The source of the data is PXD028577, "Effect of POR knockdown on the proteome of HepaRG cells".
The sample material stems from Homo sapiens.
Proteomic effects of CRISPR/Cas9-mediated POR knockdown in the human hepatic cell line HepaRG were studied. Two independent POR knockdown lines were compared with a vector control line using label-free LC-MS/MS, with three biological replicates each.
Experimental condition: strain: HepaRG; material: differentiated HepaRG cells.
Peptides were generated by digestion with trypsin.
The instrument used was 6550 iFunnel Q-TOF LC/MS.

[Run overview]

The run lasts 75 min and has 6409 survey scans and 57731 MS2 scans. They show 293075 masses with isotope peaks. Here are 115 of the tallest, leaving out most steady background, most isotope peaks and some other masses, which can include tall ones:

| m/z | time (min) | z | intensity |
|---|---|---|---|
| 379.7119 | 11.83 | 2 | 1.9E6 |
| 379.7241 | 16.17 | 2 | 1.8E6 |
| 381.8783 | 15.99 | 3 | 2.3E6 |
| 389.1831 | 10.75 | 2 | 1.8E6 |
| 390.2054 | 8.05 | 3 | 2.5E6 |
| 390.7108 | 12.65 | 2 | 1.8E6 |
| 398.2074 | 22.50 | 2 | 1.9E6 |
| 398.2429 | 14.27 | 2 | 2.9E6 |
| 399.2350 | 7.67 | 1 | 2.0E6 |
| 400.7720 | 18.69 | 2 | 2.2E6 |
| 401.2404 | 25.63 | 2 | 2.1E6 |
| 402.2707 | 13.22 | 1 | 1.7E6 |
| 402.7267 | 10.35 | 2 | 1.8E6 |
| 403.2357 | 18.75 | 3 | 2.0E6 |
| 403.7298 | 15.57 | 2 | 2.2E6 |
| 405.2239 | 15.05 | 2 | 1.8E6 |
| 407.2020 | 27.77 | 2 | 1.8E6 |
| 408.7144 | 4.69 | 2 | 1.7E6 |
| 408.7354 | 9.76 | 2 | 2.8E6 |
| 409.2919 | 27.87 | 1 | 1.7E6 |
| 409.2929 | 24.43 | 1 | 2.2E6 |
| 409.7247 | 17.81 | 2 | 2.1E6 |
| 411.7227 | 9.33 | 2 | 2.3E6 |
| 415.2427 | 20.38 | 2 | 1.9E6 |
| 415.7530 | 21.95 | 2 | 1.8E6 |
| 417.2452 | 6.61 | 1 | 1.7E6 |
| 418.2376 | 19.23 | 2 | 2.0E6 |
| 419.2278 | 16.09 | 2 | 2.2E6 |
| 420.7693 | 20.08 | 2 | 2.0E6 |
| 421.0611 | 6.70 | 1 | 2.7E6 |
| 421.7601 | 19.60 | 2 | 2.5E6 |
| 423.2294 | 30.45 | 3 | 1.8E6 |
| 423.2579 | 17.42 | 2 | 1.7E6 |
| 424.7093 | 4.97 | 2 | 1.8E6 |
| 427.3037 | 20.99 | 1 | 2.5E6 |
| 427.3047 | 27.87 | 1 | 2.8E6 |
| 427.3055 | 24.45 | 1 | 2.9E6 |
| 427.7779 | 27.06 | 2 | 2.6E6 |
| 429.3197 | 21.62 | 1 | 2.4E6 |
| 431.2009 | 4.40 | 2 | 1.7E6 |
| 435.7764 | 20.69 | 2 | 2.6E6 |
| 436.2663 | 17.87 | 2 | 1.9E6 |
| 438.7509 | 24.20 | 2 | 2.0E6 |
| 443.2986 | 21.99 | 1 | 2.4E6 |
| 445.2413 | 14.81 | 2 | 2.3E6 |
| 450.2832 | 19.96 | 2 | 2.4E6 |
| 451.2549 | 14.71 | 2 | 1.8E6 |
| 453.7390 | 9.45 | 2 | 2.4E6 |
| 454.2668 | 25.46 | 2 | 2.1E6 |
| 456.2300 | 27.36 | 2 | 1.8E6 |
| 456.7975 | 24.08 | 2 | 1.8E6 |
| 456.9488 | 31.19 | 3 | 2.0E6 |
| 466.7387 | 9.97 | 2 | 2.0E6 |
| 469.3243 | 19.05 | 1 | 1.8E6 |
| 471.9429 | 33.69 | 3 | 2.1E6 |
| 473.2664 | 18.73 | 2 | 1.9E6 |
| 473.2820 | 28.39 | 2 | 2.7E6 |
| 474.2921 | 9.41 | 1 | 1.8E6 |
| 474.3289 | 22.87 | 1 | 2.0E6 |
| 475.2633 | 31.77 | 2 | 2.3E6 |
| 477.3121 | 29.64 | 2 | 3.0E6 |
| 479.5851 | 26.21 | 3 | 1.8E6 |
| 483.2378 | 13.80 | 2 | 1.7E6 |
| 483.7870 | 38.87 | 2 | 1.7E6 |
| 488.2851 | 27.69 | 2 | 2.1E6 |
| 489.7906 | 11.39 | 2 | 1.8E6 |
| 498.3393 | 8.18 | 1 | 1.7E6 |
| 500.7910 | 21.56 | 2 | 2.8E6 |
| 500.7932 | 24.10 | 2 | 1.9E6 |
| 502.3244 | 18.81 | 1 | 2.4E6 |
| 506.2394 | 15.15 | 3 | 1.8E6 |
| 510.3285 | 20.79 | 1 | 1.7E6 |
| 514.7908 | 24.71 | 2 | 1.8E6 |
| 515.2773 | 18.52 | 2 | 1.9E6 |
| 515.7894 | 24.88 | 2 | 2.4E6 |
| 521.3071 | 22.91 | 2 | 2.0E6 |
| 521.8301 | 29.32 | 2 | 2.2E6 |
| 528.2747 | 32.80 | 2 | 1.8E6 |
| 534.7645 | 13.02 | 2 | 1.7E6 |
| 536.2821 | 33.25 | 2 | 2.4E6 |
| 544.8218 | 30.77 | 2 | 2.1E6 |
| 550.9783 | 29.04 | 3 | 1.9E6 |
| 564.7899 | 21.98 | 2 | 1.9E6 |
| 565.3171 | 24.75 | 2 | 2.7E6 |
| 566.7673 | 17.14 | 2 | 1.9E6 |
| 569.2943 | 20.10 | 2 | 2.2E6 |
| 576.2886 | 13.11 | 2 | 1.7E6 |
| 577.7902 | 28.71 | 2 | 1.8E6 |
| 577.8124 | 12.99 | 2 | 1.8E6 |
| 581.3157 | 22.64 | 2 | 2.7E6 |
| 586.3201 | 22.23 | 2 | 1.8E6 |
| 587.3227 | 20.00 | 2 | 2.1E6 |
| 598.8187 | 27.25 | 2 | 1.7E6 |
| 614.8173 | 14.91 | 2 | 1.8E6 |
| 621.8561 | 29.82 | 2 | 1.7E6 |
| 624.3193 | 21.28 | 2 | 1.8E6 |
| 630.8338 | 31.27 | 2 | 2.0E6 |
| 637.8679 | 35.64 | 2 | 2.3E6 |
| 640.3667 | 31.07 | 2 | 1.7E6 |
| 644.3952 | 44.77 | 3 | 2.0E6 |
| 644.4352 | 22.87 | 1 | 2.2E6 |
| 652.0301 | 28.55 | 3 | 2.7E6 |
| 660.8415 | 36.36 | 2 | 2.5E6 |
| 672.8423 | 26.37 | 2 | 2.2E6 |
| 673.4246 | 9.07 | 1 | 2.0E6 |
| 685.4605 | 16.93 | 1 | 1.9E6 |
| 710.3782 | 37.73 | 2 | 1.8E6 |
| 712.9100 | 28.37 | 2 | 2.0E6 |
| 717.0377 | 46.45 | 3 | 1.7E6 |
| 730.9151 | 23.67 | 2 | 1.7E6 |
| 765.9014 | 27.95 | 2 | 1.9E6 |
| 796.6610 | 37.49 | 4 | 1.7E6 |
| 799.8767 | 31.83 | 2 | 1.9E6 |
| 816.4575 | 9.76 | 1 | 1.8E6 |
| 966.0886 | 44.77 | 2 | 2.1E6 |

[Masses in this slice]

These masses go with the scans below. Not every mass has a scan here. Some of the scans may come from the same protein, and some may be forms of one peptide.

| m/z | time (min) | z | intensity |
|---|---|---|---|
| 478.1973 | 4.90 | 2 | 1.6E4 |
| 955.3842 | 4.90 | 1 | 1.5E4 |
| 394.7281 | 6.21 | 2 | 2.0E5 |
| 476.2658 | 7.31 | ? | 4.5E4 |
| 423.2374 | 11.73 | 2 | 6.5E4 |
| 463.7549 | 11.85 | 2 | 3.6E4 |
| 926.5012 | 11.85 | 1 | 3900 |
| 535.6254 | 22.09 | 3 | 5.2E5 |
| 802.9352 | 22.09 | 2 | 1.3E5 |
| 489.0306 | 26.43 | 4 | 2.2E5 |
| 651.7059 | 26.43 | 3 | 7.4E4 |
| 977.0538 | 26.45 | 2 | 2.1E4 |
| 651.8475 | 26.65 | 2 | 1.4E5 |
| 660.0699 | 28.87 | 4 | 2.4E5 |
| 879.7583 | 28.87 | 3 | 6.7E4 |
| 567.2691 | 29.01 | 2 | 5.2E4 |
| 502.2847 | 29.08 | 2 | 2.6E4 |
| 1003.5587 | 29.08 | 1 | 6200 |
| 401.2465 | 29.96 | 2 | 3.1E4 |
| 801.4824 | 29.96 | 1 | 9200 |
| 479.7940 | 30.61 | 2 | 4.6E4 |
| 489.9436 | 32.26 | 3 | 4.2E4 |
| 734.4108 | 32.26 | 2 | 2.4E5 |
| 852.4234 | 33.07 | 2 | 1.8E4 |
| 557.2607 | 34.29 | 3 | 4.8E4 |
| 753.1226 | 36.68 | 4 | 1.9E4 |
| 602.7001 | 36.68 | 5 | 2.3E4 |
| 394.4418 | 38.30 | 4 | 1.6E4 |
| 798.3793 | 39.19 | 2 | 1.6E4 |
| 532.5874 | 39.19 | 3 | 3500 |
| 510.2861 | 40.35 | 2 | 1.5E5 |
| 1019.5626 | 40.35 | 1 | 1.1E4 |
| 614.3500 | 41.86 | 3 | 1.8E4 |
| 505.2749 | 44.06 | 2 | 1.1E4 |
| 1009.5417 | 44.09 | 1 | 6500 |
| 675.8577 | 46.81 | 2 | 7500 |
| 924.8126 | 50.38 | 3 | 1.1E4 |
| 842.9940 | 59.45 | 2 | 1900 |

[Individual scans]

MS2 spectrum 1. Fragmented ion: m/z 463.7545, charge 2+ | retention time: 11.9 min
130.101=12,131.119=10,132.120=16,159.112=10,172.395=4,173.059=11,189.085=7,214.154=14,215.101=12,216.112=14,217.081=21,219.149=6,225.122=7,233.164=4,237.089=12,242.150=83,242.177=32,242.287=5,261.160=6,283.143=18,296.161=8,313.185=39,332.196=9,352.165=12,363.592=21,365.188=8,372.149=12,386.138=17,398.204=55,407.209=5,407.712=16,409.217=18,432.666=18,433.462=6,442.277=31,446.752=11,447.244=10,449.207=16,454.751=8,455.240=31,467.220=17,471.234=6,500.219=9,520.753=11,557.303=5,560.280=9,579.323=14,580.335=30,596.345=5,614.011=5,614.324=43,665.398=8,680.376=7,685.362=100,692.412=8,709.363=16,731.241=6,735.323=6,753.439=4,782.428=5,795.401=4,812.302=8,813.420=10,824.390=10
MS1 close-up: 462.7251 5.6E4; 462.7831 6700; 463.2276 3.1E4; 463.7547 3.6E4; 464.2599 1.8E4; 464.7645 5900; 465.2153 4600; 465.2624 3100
ID: IQAGDPVAR (99%)
From: DNA-directed RNA polymerases I, II, and III subunit RPABC1 (POLR2E, P19388)
Peak assignments: a2 = 214.154 | b2-NH3 = 225.122 | b2 = 242.150 | b3-NH3 = 296.161 | b3 = 313.185 | QAGD internal = 372.149 | y8-H2O(2+) = 398.204 | y8(2+) = 407.209 | y4 = 442.277 | p-H2O(2+) = 454.751 | p-NH3(2+) = 455.240 | b5-H2O = 467.220 | y5 = 557.303 | y6 = 614.324 | y7 = 685.362 | y8 = 813.420

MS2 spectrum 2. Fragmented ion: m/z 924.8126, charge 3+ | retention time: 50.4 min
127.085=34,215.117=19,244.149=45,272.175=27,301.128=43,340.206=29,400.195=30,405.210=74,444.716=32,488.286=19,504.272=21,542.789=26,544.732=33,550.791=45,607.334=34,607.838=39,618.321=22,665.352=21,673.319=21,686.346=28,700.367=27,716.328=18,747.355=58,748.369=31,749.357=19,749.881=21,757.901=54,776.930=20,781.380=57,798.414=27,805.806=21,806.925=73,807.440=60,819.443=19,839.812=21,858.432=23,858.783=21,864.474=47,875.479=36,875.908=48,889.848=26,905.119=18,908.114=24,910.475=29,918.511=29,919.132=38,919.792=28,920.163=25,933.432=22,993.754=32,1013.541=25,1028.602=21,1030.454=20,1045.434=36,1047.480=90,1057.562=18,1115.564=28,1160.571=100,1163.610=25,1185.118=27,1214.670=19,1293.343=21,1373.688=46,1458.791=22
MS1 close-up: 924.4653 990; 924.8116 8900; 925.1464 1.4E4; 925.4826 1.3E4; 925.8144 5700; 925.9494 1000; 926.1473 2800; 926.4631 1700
ID: NVRPDYLK(carb)AIWNVINWENVTER (75%); else (carb)-NVRPDYLKAIWNVINWENVTER (10%)
These differ only in where the modification sits.
From: Superoxide dismutase [Mn], mitochondrial (SOD2, P04179)
Peak assignments under the best match: WNV internal = 400.195 | y3 = 405.210 | y4 = 504.272 | b9(2+) = 550.791 | b10(2+) = 607.334 | b10(2+) iso1 = 607.838 | y5 = 618.321 | b11(2+) = 700.367 | y6 = 747.355 | b13-NH3(2+) = 798.414 | b13(2+) = 806.925 | b7 = 858.432 | p-NH3(3+) = 919.132 | y7 = 933.432 | b16(2+) = 1013.541 | y8-NH3 = 1030.454 | y8 = 1047.480 | y9 = 1160.571 | y11 = 1373.688

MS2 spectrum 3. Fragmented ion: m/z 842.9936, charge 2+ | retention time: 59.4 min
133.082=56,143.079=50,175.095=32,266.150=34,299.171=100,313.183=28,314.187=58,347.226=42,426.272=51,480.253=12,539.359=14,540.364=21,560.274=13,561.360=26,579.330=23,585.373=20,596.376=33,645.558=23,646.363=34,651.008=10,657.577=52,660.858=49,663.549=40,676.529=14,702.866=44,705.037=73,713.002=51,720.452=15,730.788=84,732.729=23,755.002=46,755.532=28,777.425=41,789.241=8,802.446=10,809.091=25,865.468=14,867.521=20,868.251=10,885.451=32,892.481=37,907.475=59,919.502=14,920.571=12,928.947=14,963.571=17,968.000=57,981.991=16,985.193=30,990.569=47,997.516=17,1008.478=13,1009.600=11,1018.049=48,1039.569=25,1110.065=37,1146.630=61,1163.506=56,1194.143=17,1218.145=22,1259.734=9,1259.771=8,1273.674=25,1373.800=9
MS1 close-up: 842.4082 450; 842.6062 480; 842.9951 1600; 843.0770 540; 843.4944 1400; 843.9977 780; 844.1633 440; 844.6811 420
ID: unidentified

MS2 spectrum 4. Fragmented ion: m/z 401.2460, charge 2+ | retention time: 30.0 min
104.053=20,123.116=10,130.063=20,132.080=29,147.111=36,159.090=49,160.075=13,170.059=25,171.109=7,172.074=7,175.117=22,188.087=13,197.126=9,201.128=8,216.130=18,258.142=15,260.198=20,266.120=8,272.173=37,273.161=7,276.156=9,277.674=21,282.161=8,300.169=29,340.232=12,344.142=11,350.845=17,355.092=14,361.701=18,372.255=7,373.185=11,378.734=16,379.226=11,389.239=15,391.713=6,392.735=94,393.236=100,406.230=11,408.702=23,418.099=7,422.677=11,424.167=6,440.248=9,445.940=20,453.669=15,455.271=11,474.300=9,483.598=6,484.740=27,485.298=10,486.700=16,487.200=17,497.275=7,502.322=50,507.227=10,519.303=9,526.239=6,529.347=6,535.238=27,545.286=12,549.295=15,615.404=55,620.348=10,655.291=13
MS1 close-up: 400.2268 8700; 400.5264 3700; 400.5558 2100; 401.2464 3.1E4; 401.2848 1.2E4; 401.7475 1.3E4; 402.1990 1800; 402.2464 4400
ID: GNKLLEK (98%)
From: Ribosomal RNA processing protein 1 homolog B (RRP1B, Q14684)
Peak assignments: y1 = 147.111 | b2 = 172.074 | y2-H2O = 258.142 | a3 = 272.173 | y2 = 276.156 | b3-H2O = 282.161 | b3 = 300.169 | y3 = 389.239 | p-NH3(2+) = 392.735 | y4-NH3 = 485.298 | y4 = 502.322

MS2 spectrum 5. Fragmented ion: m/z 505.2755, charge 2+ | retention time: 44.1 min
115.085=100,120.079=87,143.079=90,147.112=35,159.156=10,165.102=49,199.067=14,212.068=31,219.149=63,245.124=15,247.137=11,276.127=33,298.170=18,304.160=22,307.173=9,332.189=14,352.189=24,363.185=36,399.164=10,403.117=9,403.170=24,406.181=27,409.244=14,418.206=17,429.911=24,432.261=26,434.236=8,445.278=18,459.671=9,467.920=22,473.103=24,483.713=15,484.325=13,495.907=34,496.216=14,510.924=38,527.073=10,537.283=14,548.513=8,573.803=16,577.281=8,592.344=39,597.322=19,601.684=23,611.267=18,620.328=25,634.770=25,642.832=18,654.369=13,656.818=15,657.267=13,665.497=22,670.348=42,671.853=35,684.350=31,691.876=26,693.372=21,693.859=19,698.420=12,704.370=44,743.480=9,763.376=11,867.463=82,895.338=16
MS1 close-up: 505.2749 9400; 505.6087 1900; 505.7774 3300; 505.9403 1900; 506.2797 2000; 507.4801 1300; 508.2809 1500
ID: (carb)-VFQFLNAK (90%)
From: Large ribosomal subunit protein eL24 (RPL24, P83731)
Peak assignments: a1 = 115.085 | imm F = 120.079 | b1 = 143.079 | y1 = 147.112 | y3 = 332.189 | y6-NH3(2+) = 352.189 | b3 = 418.206 | y7(2+) = 434.236 | y4 = 445.278 | y5 = 592.344 | y7 = 867.463

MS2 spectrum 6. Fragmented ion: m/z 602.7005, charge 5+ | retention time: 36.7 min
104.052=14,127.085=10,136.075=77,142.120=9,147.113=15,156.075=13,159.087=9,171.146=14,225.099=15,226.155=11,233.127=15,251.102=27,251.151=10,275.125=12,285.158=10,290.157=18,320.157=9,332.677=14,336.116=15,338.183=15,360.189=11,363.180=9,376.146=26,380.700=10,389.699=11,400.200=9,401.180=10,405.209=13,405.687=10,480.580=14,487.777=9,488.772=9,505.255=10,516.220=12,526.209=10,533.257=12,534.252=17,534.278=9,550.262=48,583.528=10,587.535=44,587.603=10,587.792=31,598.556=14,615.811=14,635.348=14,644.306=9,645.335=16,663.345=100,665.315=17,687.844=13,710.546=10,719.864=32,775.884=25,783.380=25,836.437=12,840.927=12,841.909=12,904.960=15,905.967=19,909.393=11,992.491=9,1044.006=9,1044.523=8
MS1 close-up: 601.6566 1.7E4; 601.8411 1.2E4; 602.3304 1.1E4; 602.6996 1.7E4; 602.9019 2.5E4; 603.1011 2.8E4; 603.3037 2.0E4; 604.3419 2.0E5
ID: HSLPDLPYDYGALEPHINAQIMQLHH (99%)
From: Superoxide dismutase [Mn], mitochondrial (SOD2, P04179)
Peak assignments: imm M = 104.052 | imm Y = 136.075 | y1 = 156.075 | b2 = 225.099 | HI internal = 251.151 | y2-H2O = 275.125 | DYG internal = 336.116 | b3 = 338.183 | PYD internal = 376.146 | b7(2+) = 380.700 | y6(2+) = 389.699 | YGAL internal = 405.209 | y4 = 534.278 | b5 = 550.262 | a6 = 635.348 | b6-H2O = 645.335 | b6 = 663.345 | y5 = 665.315 | y12(2+) = 719.864 | y13-NH3(2+) = 775.884 | y14(2+) = 840.927 | y16(2+) = 904.960 | y18(2+) = 1044.006

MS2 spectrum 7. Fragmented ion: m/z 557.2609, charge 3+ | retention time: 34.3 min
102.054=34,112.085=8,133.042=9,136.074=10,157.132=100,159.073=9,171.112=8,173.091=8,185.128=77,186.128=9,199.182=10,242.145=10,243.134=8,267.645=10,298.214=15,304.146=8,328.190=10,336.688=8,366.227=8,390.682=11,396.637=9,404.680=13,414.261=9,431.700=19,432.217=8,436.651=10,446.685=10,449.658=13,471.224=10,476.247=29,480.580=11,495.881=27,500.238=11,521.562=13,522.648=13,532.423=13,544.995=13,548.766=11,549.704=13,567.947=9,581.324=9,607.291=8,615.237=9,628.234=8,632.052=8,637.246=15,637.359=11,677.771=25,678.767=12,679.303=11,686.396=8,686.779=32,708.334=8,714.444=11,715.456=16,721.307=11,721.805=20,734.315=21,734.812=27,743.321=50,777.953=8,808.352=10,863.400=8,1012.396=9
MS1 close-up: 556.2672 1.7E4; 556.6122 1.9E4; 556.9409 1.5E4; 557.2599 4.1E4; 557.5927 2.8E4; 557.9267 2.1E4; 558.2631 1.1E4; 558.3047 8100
ID: no reliable match

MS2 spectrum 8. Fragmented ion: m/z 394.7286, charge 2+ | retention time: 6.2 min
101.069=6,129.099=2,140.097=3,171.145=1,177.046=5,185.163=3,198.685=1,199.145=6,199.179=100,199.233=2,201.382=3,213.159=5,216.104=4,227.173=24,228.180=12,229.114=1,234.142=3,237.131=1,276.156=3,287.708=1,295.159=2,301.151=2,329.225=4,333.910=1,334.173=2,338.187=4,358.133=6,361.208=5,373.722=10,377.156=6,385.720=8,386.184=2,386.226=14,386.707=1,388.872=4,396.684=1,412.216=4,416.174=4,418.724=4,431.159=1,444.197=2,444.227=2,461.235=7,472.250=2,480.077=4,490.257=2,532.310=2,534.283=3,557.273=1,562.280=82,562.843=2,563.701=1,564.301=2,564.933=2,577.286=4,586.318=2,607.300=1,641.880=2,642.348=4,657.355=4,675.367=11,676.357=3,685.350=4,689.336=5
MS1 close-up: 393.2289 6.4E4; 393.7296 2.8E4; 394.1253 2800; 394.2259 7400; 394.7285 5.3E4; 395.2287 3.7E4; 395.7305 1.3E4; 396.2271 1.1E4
ID: IITQGEK (95%)
From: cAMP-dependent protein kinase type II-alpha regulatory subunit (PRKAR2A, P13861)
Peak assignments: a2 = 199.179 | b2 = 227.173 | y2 = 276.156 | y6(2+) = 338.187 | p-H2O(2+) = 385.720 | TQGE internal = 416.174 | y4 = 461.235 | y5 = 562.280 | b6 = 642.348 | y6-H2O = 657.355 | y6 = 675.367

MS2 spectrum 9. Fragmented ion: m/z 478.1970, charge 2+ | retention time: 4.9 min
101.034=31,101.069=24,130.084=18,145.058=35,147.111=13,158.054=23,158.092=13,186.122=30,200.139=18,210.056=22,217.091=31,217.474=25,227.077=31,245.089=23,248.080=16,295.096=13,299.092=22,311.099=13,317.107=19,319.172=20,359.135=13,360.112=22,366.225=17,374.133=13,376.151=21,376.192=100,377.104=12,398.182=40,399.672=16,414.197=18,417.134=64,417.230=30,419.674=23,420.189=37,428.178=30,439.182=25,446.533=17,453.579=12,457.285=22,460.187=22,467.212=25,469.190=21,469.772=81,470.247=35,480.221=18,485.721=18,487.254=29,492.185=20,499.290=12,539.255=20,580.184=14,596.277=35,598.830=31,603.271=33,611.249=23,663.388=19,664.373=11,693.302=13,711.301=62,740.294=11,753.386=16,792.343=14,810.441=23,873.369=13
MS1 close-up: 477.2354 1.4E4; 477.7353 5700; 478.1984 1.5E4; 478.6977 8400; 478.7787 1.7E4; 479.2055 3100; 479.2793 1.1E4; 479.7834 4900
ID: (carb)-GGSDGYGSGR (90%)
From: Heterogeneous nuclear ribonucleoproteins A2/B1 (HNRNPA2B1, P22626)
Peak assignments: b1 = 101.034 | b2 = 158.054 | y1-NH3 = 158.092 | a3 = 217.091 | b3-H2O = 227.077 | b3 = 245.089 | GSDG internal = 317.107 | y3 = 319.172 | b4 = 360.112 | y4 = 376.192 | y8(2+) = 399.672 | b5 = 417.134 | y9-NH3(2+) = 419.674 | y9(2+) = 428.178 | p-H2O(2+) = 469.190 | y5 = 539.255 | y6 = 596.277 | y7-H2O = 693.302 | y7 = 711.301

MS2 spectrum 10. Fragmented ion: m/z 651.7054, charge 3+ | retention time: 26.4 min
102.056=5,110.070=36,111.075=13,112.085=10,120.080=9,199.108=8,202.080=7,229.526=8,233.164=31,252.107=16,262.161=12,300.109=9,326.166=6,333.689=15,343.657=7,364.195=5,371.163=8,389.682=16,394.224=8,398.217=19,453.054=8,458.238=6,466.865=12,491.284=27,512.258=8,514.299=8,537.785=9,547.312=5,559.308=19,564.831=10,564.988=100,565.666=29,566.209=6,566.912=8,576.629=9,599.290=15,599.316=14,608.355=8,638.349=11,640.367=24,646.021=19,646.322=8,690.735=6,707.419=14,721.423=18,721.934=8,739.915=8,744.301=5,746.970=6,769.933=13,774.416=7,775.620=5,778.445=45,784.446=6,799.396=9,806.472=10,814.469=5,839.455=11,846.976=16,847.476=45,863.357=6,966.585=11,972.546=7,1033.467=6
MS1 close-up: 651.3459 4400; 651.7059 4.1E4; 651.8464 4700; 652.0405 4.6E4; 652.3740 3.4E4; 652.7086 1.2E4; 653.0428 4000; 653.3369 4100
ID: FLHNSILRPSLQASTLR (90%)
From: Glutathione hydrolase 5 proenzyme (GGT5, P36269)
Peak assignments: imm H = 110.070 | imm R-NH3 = 112.085 | imm F = 120.080 | a2 = 233.164 | b3 = 398.217 | b8(2+) = 491.284 | b4 = 512.258 | y5 = 547.312 | y10(2+) = 564.831 | y15(3+) = 564.988 | b5 = 599.290 | p-NH3(3+) = 646.021 | y13(2+) = 721.423 | y14-NH3(2+) = 769.933 | b14-NH3(2+) = 774.416 | y14(2+) = 778.445 | y15(2+) = 846.976 | y9 = 972.546

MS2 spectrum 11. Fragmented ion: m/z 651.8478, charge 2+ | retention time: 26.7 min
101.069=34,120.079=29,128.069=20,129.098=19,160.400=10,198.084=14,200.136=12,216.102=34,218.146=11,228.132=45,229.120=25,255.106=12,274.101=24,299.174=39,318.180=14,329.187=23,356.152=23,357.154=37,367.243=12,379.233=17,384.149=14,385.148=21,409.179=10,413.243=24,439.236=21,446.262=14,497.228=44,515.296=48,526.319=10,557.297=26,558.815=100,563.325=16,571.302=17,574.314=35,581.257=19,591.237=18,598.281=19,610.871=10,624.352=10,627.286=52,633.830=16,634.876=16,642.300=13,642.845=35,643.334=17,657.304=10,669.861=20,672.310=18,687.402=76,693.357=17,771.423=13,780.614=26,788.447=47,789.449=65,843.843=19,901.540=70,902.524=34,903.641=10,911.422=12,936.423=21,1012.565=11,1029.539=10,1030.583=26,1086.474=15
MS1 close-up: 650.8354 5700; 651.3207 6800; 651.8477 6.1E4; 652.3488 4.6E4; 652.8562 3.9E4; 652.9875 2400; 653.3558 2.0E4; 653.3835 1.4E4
ID: EGSQLTLQDLAK (99%)
From: Glutathione hydrolase 5 proenzyme (GGT5, P36269)
Peak assignments: y2-H2O = 200.136 | y2 = 218.146 | b3 = 274.101 | b4-H2O = 384.149 | y4 = 446.262 | b5-H2O = 497.228 | y9(2+) = 515.296 | y5-NH3 = 557.297 | y10(2+) = 558.815 | y5 = 574.314 | b6-H2O = 598.281 | p-H2O(2+) = 642.845 | p-NH3(2+) = 643.334 | y6 = 687.402 | y7-NH3 = 771.423 | y7 = 788.447 | y8 = 901.540 | y9-NH3 = 1012.565

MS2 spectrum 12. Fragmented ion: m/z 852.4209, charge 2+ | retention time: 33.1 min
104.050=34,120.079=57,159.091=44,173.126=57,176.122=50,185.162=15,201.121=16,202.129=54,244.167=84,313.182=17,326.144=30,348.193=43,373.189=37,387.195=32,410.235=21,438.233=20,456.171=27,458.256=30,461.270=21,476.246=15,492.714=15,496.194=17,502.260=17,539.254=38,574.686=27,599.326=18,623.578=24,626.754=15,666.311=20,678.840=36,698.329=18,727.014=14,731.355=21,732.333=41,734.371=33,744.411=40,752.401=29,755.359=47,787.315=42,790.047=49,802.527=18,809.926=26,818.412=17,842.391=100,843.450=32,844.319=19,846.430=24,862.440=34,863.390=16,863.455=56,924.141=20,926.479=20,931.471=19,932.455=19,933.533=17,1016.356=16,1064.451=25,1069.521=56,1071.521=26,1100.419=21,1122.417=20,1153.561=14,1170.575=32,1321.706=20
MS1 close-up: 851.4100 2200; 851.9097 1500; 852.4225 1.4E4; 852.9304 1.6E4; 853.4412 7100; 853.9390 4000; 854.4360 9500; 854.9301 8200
ID: SIFWTNLSPNGGGEPK (90%)
From: Superoxide dismutase [Mn], mitochondrial (SOD2, P04179)
Peak assignments: imm F = 120.079 | imm W = 159.091 | a2 = 173.126 | b2 = 201.121 | y2 = 244.167 | PNGG internal = 326.144 | b3 = 348.193 | y13(2+) = 678.840 | b6-H2O = 731.355 | b6-NH3 = 732.333 | y8 = 755.359 | y9 = 842.391 | b7 = 862.440 | b8-H2O = 931.471 | b8-NH3 = 932.455 | y11 = 1069.521 | y12-NH3 = 1153.561 | y12 = 1170.575

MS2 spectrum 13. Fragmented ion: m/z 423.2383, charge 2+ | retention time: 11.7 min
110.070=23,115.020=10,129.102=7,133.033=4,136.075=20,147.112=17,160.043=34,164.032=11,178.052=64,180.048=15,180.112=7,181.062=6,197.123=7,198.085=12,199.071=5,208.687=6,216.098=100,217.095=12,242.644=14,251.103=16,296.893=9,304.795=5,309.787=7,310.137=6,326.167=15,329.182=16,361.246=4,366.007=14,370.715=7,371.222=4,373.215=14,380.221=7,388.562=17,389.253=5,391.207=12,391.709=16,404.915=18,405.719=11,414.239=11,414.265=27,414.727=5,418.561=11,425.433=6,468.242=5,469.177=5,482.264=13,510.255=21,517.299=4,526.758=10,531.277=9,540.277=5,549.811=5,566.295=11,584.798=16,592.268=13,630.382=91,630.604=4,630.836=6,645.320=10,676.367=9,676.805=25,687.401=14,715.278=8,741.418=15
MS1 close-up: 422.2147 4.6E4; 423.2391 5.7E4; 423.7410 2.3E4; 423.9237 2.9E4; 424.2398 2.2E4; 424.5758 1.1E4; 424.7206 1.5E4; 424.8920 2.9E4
ID: SQIEQLK (60%)
Peak assignments: y1-H2O = 129.102 | y1 = 147.112 | b2-H2O = 198.085 | b2-NH3 = 199.071 | b2 = 216.098 | b3 = 329.182 | y6-H2O(2+) = 370.715 | p-H2O(2+) = 414.239 | p-NH3(2+) = 414.727 | y4 = 517.299 | y5 = 630.382 | y6-NH3 = 741.418

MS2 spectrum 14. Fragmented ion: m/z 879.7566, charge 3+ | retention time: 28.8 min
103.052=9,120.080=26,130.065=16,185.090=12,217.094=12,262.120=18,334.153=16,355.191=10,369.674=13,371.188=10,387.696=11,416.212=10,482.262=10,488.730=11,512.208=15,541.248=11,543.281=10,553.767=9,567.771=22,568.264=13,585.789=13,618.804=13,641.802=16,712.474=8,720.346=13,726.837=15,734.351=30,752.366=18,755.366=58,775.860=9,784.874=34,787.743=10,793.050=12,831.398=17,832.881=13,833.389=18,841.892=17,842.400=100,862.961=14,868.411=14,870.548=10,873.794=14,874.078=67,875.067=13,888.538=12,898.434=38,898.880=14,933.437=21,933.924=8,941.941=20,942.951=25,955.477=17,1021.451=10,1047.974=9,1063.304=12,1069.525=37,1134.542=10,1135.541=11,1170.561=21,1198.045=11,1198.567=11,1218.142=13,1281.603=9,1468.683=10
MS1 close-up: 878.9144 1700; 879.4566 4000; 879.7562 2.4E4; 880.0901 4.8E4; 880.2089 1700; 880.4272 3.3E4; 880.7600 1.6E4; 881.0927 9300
Compared with scan 12, this peptide measures about 933.42 Da heavier. Shared peaks include scan 12's y8, y9, y11 and y12. Moved by the same mass: that scan's b2 to 1134.542 (b11 here), b3 to 1281.603 (b12 here).
ID: FNGGGHINHSIFWTNLSPNGGGEPK (90%)
From: Superoxide dismutase [Mn], mitochondrial (SOD2, P04179)
Peak assignments: imm F = 120.080 | SP internal = 185.090 | b2 = 262.120 | FW internal = 334.153 | y3-H2O = 355.191 | y8-NH3(2+) = 369.674 | TNLS internal = 416.212 | PNGGGE internal = 512.208 | b11(2+) = 567.771 | y12(2+) = 585.789 | b13(2+) = 734.351 | y14(2+) = 752.366 | y8 = 755.366 | b14-H2O(2+) = 775.860 | b14(2+) = 784.874 | b15-H2O(2+) = 832.881 | b15-NH3(2+) = 833.389 | b15(2+) = 841.892 | y9 = 842.400 | p-NH3(3+) = 874.078 | b16(2+) = 898.434 | b17-NH3(2+) = 933.437 | b17(2+) = 941.941 | y10 = 955.477 | b10 = 1021.451 | y11 = 1069.525 | b11 = 1134.542 | b11 iso1 = 1135.541 | y12 = 1170.561 | b12 = 1281.603

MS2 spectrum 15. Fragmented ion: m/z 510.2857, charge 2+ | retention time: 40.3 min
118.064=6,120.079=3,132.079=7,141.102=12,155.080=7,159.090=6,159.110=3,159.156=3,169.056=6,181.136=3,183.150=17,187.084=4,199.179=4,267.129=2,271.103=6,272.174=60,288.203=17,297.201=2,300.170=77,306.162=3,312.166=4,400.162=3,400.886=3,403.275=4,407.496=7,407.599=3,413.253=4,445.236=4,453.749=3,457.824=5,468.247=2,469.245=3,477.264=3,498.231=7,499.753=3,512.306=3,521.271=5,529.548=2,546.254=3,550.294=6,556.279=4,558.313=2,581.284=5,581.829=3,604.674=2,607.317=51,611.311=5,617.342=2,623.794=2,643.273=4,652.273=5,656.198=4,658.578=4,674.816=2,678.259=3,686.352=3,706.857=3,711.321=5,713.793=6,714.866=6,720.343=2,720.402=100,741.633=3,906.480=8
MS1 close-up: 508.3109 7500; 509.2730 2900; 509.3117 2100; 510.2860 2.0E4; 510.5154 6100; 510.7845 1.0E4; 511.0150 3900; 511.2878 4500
ID: LWLGFDLR (99%)
From: Glutathione hydrolase 5 proenzyme (GGT5, P36269)
Peak assignments: imm F = 120.079 | imm W = 159.090 | a2 = 272.174 | y2 = 288.203 | b2 = 300.170 | b3 = 413.253 | y7-NH3(2+) = 445.236 | y7(2+) = 453.749 | y4 = 550.294 | y5 = 607.317 | b5 = 617.342 | y6 = 720.402 | y7 = 906.480

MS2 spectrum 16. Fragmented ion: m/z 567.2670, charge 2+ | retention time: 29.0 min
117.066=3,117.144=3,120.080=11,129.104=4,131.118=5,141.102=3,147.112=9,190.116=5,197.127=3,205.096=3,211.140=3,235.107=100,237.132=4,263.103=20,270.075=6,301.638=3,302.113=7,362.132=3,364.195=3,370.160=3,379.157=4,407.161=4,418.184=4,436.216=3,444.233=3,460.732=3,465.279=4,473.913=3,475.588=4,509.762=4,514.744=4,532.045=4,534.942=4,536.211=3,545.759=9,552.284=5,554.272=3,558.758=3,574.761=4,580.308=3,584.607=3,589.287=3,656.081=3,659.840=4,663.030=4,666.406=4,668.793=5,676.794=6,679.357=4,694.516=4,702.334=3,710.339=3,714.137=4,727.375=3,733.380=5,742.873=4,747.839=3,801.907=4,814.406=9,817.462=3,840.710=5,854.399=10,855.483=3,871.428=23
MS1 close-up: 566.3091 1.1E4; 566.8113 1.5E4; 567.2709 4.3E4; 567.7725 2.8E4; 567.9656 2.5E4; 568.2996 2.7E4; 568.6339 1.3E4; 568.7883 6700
ID: DFGSFDK(carb)FK (80%); else DFGSFDKFK(carb) (10%)
These differ only in where the modification sits.
From: Superoxide dismutase [Mn], mitochondrial (SOD2, P04179)
Peak assignments under the best match: imm F = 120.080 | y1 = 147.112 | FG internal = 205.096 | a2 = 235.107 | b2 = 263.103 | b3-H2O = 302.113 | y5(2+) = 364.195 | b4 = 407.161 | y7(2+) = 436.216 | y3 = 465.279 | y8(2+) = 509.762 | b5-H2O = 536.211 | p-NH3(2+) = 558.758 | y4 = 580.308 | y5-NH3 = 710.339 | y5 = 727.375 | y6 = 814.406 | y7-NH3 = 854.399 | y7 = 871.428

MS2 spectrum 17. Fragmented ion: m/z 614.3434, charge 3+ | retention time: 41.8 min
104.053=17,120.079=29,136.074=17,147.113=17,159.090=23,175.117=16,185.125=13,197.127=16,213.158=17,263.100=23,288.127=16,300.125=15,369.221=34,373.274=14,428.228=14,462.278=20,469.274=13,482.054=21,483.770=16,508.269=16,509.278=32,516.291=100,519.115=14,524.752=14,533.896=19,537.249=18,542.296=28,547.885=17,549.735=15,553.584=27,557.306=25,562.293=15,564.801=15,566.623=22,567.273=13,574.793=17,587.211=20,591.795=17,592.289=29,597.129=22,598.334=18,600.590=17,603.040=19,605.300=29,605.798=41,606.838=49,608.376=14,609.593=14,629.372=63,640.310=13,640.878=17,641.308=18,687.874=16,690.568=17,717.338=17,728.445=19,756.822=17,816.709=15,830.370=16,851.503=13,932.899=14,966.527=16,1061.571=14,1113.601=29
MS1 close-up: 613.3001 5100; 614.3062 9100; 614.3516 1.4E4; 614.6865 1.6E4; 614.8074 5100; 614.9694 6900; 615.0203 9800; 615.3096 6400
ID: unknown

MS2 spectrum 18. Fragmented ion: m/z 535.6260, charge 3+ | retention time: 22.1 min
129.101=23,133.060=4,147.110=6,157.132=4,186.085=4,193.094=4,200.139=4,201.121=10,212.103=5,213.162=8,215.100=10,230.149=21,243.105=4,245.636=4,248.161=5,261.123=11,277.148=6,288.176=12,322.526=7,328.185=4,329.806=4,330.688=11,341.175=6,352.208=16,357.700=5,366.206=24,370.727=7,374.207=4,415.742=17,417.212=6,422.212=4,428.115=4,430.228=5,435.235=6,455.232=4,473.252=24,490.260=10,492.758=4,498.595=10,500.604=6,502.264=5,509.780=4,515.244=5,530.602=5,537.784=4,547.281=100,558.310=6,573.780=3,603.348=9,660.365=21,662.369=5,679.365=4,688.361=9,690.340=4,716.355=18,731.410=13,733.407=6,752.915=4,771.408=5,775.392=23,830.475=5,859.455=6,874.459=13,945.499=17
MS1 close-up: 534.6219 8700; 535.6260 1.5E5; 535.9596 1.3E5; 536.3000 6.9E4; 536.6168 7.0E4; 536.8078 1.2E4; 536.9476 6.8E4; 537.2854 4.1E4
ID: TKPYIQVDIGGGQTK (99%)
From: Endoplasmic reticulum chaperone BiP (HSPA5, P11021)
Peak assignments: y1-H2O = 129.101 | y1 = 147.110 | GQ internal = 186.085 | VD internal = 215.100 | b2 = 230.149 | b4(2+) = 245.636 | y2 = 248.161 | PY internal = 261.123 | VDI internal = 328.185 | y7(2+) = 330.688 | b6(2+) = 366.206 | PYI internal = 374.207 | b7(2+) = 415.742 | b8(2+) = 473.252 | b4 = 490.260 | y10-H2O(2+) = 492.758 | PYIQ internal = 502.264 | y6 = 547.281 | b10(2+) = 558.310 | b5 = 603.348 | y7 = 660.365 | b13(2+) = 679.365 | y13(2+) = 688.361 | PYIQVD internal = 716.355 | b6 = 731.410 | y8 = 775.392 | b7 = 830.475 | y9 = 874.459 | b8 = 945.499

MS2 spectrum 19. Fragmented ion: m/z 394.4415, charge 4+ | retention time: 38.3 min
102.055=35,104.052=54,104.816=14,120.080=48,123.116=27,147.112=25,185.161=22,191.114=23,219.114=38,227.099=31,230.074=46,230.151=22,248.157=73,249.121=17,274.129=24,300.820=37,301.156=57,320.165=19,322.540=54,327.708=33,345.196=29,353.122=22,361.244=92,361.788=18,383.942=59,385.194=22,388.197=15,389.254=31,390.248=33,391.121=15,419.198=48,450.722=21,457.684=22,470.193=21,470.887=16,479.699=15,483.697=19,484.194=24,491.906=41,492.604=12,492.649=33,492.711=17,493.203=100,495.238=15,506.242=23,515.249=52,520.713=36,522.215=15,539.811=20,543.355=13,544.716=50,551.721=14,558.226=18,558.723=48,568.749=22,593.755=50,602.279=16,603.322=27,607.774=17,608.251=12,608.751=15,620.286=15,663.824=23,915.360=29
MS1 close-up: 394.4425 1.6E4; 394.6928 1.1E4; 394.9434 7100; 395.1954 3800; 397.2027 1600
ID: no reliable match

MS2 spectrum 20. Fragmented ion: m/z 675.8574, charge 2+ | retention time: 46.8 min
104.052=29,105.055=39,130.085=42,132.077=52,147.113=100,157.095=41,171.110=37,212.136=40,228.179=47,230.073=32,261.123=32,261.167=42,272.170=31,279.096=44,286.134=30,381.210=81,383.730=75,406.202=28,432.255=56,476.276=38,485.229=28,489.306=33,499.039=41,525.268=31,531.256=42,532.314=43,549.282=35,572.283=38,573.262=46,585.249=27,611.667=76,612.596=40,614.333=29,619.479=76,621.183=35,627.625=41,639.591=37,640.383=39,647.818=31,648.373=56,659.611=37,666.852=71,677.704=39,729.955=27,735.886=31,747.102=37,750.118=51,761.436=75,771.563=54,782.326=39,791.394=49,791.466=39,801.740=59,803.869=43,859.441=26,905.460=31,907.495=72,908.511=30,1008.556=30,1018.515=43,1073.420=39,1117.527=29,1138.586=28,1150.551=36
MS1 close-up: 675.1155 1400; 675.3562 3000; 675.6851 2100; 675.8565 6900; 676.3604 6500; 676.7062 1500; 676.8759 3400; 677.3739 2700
ID: (carb)-GLETFSQLVWK (50%)
From: Beta-hexosaminidase subunit alpha (HEXA, P06865), if the peptide is right
Peak assignments: y1-NH3 = 130.085 | y1 = 147.113 | y3 = 432.255 | b5-H2O = 573.262 | p-H2O(2+) = 666.852 | y7 = 907.495 | y8 = 1008.556 | b9 = 1018.515

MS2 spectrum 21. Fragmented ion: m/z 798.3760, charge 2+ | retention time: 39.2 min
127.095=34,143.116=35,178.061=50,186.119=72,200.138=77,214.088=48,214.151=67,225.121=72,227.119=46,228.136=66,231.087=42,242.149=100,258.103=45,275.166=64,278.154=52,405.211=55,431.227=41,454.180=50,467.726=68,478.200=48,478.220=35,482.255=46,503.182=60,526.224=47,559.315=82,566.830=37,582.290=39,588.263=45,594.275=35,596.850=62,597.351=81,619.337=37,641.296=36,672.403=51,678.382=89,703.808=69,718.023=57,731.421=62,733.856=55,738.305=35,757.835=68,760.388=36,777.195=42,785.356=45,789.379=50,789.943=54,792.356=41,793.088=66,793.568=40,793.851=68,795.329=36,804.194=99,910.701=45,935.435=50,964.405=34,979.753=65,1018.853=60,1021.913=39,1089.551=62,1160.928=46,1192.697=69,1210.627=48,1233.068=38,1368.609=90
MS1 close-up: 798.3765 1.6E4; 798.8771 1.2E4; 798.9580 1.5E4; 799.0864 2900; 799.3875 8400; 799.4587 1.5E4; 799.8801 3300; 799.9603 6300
ID: NLDC(cam)PELISEFMK (90%)
From: Chromobox protein homolog 5 (CBX5, P45973)
Peak assignments: a2 = 200.138 | b2 = 228.136 | y2 = 278.154 | b4 = 503.182 | y5 = 641.296 | p-H2O(2+) = 789.379 | y11 = 1368.609

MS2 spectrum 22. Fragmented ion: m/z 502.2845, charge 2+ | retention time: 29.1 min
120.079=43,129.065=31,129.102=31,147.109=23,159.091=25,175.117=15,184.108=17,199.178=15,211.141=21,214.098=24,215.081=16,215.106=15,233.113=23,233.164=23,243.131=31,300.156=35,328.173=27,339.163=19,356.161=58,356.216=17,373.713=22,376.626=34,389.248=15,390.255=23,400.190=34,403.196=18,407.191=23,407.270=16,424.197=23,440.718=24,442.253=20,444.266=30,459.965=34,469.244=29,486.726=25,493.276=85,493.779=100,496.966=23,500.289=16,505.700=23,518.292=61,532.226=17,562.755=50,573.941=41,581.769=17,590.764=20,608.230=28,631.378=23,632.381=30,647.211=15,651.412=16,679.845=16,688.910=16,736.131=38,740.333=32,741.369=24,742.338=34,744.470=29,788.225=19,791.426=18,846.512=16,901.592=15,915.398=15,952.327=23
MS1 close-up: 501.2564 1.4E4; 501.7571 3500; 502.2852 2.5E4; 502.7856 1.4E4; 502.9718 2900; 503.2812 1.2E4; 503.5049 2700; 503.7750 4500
ID: QMLLELTR (99%)
From: Bcl-2-like protein 13 (BCL2L13, Q9BXK5)
Peak assignments: y1 = 175.117 | b3-NH3 = 356.161 | LLE internal = 356.216 | y3 = 389.248 | b4-NH3 = 469.244 | p-H2O(2+) = 493.276 | p-NH3(2+) = 493.779 | y4-H2O = 500.289 | y4 = 518.292 | y5 = 631.378 | y6 = 744.470

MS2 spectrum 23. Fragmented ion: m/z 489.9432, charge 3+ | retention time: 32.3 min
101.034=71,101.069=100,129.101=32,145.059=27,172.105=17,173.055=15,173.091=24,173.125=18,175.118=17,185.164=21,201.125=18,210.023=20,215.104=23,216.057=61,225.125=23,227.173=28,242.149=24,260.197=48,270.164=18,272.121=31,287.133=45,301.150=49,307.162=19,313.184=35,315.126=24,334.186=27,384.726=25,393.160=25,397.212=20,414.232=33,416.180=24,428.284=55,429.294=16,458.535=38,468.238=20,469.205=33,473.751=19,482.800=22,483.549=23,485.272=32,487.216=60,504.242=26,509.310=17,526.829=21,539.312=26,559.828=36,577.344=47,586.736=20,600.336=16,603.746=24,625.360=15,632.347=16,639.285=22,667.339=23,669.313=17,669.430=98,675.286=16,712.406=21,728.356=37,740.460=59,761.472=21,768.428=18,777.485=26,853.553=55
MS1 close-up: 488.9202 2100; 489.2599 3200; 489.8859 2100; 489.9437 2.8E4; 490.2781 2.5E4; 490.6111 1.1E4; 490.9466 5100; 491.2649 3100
ID: (carb)-GDVTAQIALQPALK (85%)
From: Superoxide dismutase [Mn], mitochondrial (SOD2, P04179)
Peak assignments: b1 = 101.034 | imm Q = 101.069 | y1-H2O = 129.101 | y2 = 260.197 | y5-NH3(2+) = 270.164 | a3 = 287.133 | TAQ internal = 301.150 | b3 = 315.126 | TAQI internal = 414.232 | b4 = 416.180 | y4 = 428.284 | b5-H2O = 469.205 | y9-NH3(2+) = 482.800 | b5 = 487.216 | y10(2+) = 526.829 | y5-NH3 = 539.312 | y11(2+) = 577.344 | y6 = 669.430 | b7 = 728.356 | y7 = 740.460 | y8 = 853.553

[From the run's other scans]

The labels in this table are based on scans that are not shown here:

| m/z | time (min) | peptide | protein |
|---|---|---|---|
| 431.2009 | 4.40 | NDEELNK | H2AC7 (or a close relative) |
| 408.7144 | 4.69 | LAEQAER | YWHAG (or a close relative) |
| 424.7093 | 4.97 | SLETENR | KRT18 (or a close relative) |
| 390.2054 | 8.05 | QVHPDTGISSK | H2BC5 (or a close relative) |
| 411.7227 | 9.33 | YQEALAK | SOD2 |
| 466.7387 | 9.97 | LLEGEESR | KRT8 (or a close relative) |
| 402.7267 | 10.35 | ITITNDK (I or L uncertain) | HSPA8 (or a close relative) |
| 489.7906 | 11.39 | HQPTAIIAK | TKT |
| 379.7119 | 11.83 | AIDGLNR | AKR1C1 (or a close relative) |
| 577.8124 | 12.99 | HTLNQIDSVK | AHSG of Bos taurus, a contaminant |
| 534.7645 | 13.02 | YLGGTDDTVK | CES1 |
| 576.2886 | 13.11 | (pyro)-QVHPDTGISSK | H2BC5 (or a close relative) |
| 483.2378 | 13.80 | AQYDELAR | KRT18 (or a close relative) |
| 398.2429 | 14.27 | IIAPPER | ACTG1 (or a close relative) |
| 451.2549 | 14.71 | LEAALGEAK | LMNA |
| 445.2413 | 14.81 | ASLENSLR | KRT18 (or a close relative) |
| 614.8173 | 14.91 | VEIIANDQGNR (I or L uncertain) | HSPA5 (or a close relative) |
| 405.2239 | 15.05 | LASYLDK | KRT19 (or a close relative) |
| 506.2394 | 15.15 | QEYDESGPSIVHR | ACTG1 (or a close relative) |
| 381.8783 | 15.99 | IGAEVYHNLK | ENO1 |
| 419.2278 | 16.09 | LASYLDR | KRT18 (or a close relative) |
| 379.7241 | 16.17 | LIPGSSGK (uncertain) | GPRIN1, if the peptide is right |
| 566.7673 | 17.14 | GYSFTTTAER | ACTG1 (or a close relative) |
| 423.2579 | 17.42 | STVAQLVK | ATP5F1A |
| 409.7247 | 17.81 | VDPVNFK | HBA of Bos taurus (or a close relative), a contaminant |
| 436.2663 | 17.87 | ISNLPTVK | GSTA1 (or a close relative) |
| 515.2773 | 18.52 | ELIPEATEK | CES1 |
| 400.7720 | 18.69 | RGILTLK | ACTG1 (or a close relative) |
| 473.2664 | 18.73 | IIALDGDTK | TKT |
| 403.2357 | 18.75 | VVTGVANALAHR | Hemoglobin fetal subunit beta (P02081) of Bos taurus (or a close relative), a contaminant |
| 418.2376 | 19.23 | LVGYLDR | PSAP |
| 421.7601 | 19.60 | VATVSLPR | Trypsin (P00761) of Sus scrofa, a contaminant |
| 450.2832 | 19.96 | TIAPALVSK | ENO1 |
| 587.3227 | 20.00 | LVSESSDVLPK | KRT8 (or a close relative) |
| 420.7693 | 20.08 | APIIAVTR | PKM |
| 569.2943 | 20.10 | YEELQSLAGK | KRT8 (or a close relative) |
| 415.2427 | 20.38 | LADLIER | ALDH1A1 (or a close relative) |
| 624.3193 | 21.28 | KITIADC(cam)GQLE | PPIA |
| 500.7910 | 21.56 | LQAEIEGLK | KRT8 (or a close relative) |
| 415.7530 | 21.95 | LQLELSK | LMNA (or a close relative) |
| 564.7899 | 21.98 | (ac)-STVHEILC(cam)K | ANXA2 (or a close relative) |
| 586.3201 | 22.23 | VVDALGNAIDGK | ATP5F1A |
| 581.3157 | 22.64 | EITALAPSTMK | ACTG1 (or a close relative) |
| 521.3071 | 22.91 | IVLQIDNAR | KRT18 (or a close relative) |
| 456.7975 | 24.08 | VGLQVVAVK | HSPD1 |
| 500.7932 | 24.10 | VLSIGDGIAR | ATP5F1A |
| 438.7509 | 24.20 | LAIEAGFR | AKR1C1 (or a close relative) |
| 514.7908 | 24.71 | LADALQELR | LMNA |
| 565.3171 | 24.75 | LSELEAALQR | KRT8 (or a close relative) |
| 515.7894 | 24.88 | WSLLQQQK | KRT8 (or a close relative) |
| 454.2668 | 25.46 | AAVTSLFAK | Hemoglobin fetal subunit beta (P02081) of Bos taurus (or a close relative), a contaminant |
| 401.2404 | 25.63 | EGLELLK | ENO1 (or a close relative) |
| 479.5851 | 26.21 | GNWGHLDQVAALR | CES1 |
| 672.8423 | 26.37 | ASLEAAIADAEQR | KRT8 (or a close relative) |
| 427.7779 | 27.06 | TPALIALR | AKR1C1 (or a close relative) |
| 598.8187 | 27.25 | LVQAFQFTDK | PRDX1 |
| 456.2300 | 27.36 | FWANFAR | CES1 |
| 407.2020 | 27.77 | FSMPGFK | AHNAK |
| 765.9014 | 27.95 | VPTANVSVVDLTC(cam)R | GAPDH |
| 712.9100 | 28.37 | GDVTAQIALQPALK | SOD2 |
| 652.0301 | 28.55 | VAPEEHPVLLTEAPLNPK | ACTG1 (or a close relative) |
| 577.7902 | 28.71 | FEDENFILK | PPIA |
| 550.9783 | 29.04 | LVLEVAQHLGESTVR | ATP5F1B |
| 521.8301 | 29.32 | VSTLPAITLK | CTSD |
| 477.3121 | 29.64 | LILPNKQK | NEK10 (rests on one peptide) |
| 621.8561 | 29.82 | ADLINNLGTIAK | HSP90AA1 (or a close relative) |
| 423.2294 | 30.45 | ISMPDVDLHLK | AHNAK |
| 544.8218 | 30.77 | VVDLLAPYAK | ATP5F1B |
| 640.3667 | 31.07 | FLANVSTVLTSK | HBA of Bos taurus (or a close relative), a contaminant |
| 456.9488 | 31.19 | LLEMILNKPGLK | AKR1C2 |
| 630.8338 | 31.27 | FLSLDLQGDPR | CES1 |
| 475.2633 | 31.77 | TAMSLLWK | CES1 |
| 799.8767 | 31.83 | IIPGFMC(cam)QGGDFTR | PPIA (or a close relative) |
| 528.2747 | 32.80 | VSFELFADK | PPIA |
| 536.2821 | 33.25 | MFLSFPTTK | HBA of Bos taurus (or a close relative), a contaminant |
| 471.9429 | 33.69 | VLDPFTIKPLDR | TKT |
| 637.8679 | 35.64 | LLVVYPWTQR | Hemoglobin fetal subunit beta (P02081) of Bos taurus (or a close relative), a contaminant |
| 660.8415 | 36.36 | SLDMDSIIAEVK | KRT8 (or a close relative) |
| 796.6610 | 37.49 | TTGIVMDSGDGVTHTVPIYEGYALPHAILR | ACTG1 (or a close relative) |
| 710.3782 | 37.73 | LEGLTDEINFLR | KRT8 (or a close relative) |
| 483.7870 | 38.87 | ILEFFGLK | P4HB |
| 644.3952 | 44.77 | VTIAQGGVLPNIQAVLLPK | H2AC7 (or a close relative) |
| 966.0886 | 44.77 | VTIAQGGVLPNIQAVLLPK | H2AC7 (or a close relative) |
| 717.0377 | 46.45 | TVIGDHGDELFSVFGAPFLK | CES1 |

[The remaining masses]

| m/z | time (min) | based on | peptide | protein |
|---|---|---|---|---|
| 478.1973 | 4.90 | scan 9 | (carb)-GGSDGYGSGR | HNRNPA2B1 |
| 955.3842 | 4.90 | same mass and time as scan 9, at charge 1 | (carb)-GGSDGYGSGR | HNRNPA2B1 |
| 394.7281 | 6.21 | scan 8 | IITQGEK | PRKAR2A |
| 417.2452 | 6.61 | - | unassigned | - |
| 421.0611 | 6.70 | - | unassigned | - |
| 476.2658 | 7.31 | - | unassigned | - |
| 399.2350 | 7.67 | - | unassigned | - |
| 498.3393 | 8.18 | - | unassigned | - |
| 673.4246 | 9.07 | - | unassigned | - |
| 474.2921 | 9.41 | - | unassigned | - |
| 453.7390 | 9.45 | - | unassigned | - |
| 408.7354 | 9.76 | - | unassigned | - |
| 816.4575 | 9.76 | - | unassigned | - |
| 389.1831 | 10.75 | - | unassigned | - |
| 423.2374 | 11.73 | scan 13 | SQIEQLK (uncertain) | - |
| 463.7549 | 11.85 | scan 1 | IQAGDPVAR | POLR2E |
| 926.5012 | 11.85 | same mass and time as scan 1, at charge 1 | IQAGDPVAR | POLR2E |
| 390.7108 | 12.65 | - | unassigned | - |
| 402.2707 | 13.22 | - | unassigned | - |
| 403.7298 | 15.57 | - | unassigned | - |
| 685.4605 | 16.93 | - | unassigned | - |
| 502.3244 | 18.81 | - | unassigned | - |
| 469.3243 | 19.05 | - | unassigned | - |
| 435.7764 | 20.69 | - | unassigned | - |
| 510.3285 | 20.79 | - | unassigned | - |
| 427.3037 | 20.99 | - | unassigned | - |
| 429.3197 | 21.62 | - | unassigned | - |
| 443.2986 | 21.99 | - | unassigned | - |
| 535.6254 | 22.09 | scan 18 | TKPYIQVDIGGGQTK | HSPA5 |
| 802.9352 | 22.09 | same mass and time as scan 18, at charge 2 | TKPYIQVDIGGGQTK | HSPA5 |
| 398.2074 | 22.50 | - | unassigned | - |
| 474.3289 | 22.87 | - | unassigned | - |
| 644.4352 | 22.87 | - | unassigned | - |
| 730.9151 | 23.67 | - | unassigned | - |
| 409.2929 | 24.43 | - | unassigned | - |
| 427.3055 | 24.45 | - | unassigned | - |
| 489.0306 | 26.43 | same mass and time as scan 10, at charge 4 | FLHNSILRPSLQASTLR | GGT5 |
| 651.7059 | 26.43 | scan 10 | FLHNSILRPSLQASTLR | GGT5 |
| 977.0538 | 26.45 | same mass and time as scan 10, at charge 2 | FLHNSILRPSLQASTLR | GGT5 |
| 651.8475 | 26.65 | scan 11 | EGSQLTLQDLAK | GGT5 |
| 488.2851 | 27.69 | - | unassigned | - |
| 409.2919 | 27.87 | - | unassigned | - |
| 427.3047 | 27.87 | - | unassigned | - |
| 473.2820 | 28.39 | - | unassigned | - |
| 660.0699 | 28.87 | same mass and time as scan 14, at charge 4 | FNGGGHINHSIFWTNLSPNGGGEPK | SOD2 |
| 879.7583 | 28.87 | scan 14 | FNGGGHINHSIFWTNLSPNGGGEPK | SOD2 |
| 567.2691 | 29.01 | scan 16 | DFGSFDK(carb)FK (site uncertain) | SOD2 |
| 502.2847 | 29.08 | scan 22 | QMLLELTR | BCL2L13 |
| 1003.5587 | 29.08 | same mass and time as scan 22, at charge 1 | QMLLELTR | BCL2L13 |
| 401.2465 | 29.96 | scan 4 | GNKLLEK | RRP1B |
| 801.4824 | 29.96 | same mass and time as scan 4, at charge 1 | GNKLLEK | RRP1B |
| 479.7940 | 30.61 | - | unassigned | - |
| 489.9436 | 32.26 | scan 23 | (carb)-GDVTAQIALQPALK | SOD2 |
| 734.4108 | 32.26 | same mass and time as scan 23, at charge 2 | (carb)-GDVTAQIALQPALK | SOD2 |
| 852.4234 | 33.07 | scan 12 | SIFWTNLSPNGGGEPK | SOD2 |
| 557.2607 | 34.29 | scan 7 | unassigned | - |
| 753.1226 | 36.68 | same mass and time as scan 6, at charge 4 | HSLPDLPYDYGALEPHINAQIMQLHH | SOD2 |
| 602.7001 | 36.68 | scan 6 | HSLPDLPYDYGALEPHINAQIMQLHH | SOD2 |
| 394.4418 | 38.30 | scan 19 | unassigned | - |
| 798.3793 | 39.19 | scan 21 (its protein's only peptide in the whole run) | NLDC(cam)PELISEFMK | CBX5 (rests on one peptide) |
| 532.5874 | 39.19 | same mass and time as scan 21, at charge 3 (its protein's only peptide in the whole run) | NLDC(cam)PELISEFMK | CBX5 (rests on one peptide) |
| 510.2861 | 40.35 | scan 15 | LWLGFDLR | GGT5 |
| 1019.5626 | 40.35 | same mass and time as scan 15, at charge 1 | LWLGFDLR | GGT5 |
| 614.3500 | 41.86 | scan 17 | unassigned | - |
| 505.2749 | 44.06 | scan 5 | (carb)-VFQFLNAK | RPL24 |
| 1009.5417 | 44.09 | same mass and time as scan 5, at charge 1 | (carb)-VFQFLNAK | RPL24 |
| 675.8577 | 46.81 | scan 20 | (carb)-GLETFSQLVWK (only a guess) | HEXA, if the peptide is right |
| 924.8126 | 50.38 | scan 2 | NVRPDYLK(carb)AIWNVINWENVTER (site uncertain) | SOD2 |
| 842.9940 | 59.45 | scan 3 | unassigned | - |

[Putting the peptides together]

- Scans 2, 6, 12, 14, 16 and 23: 6 peptides of Superoxide dismutase [Mn], mitochondrial (SOD2, P04179). These scans cover residues 26-51, 76-114, 124-132 and 195-216 of its 222 residues.
- Scans 10, 11 and 15: 3 peptides of Glutathione hydrolase 5 proenzyme (GGT5, P36269). These scans cover residues 183-199, 251-262 and 507-514 of its 586 residues.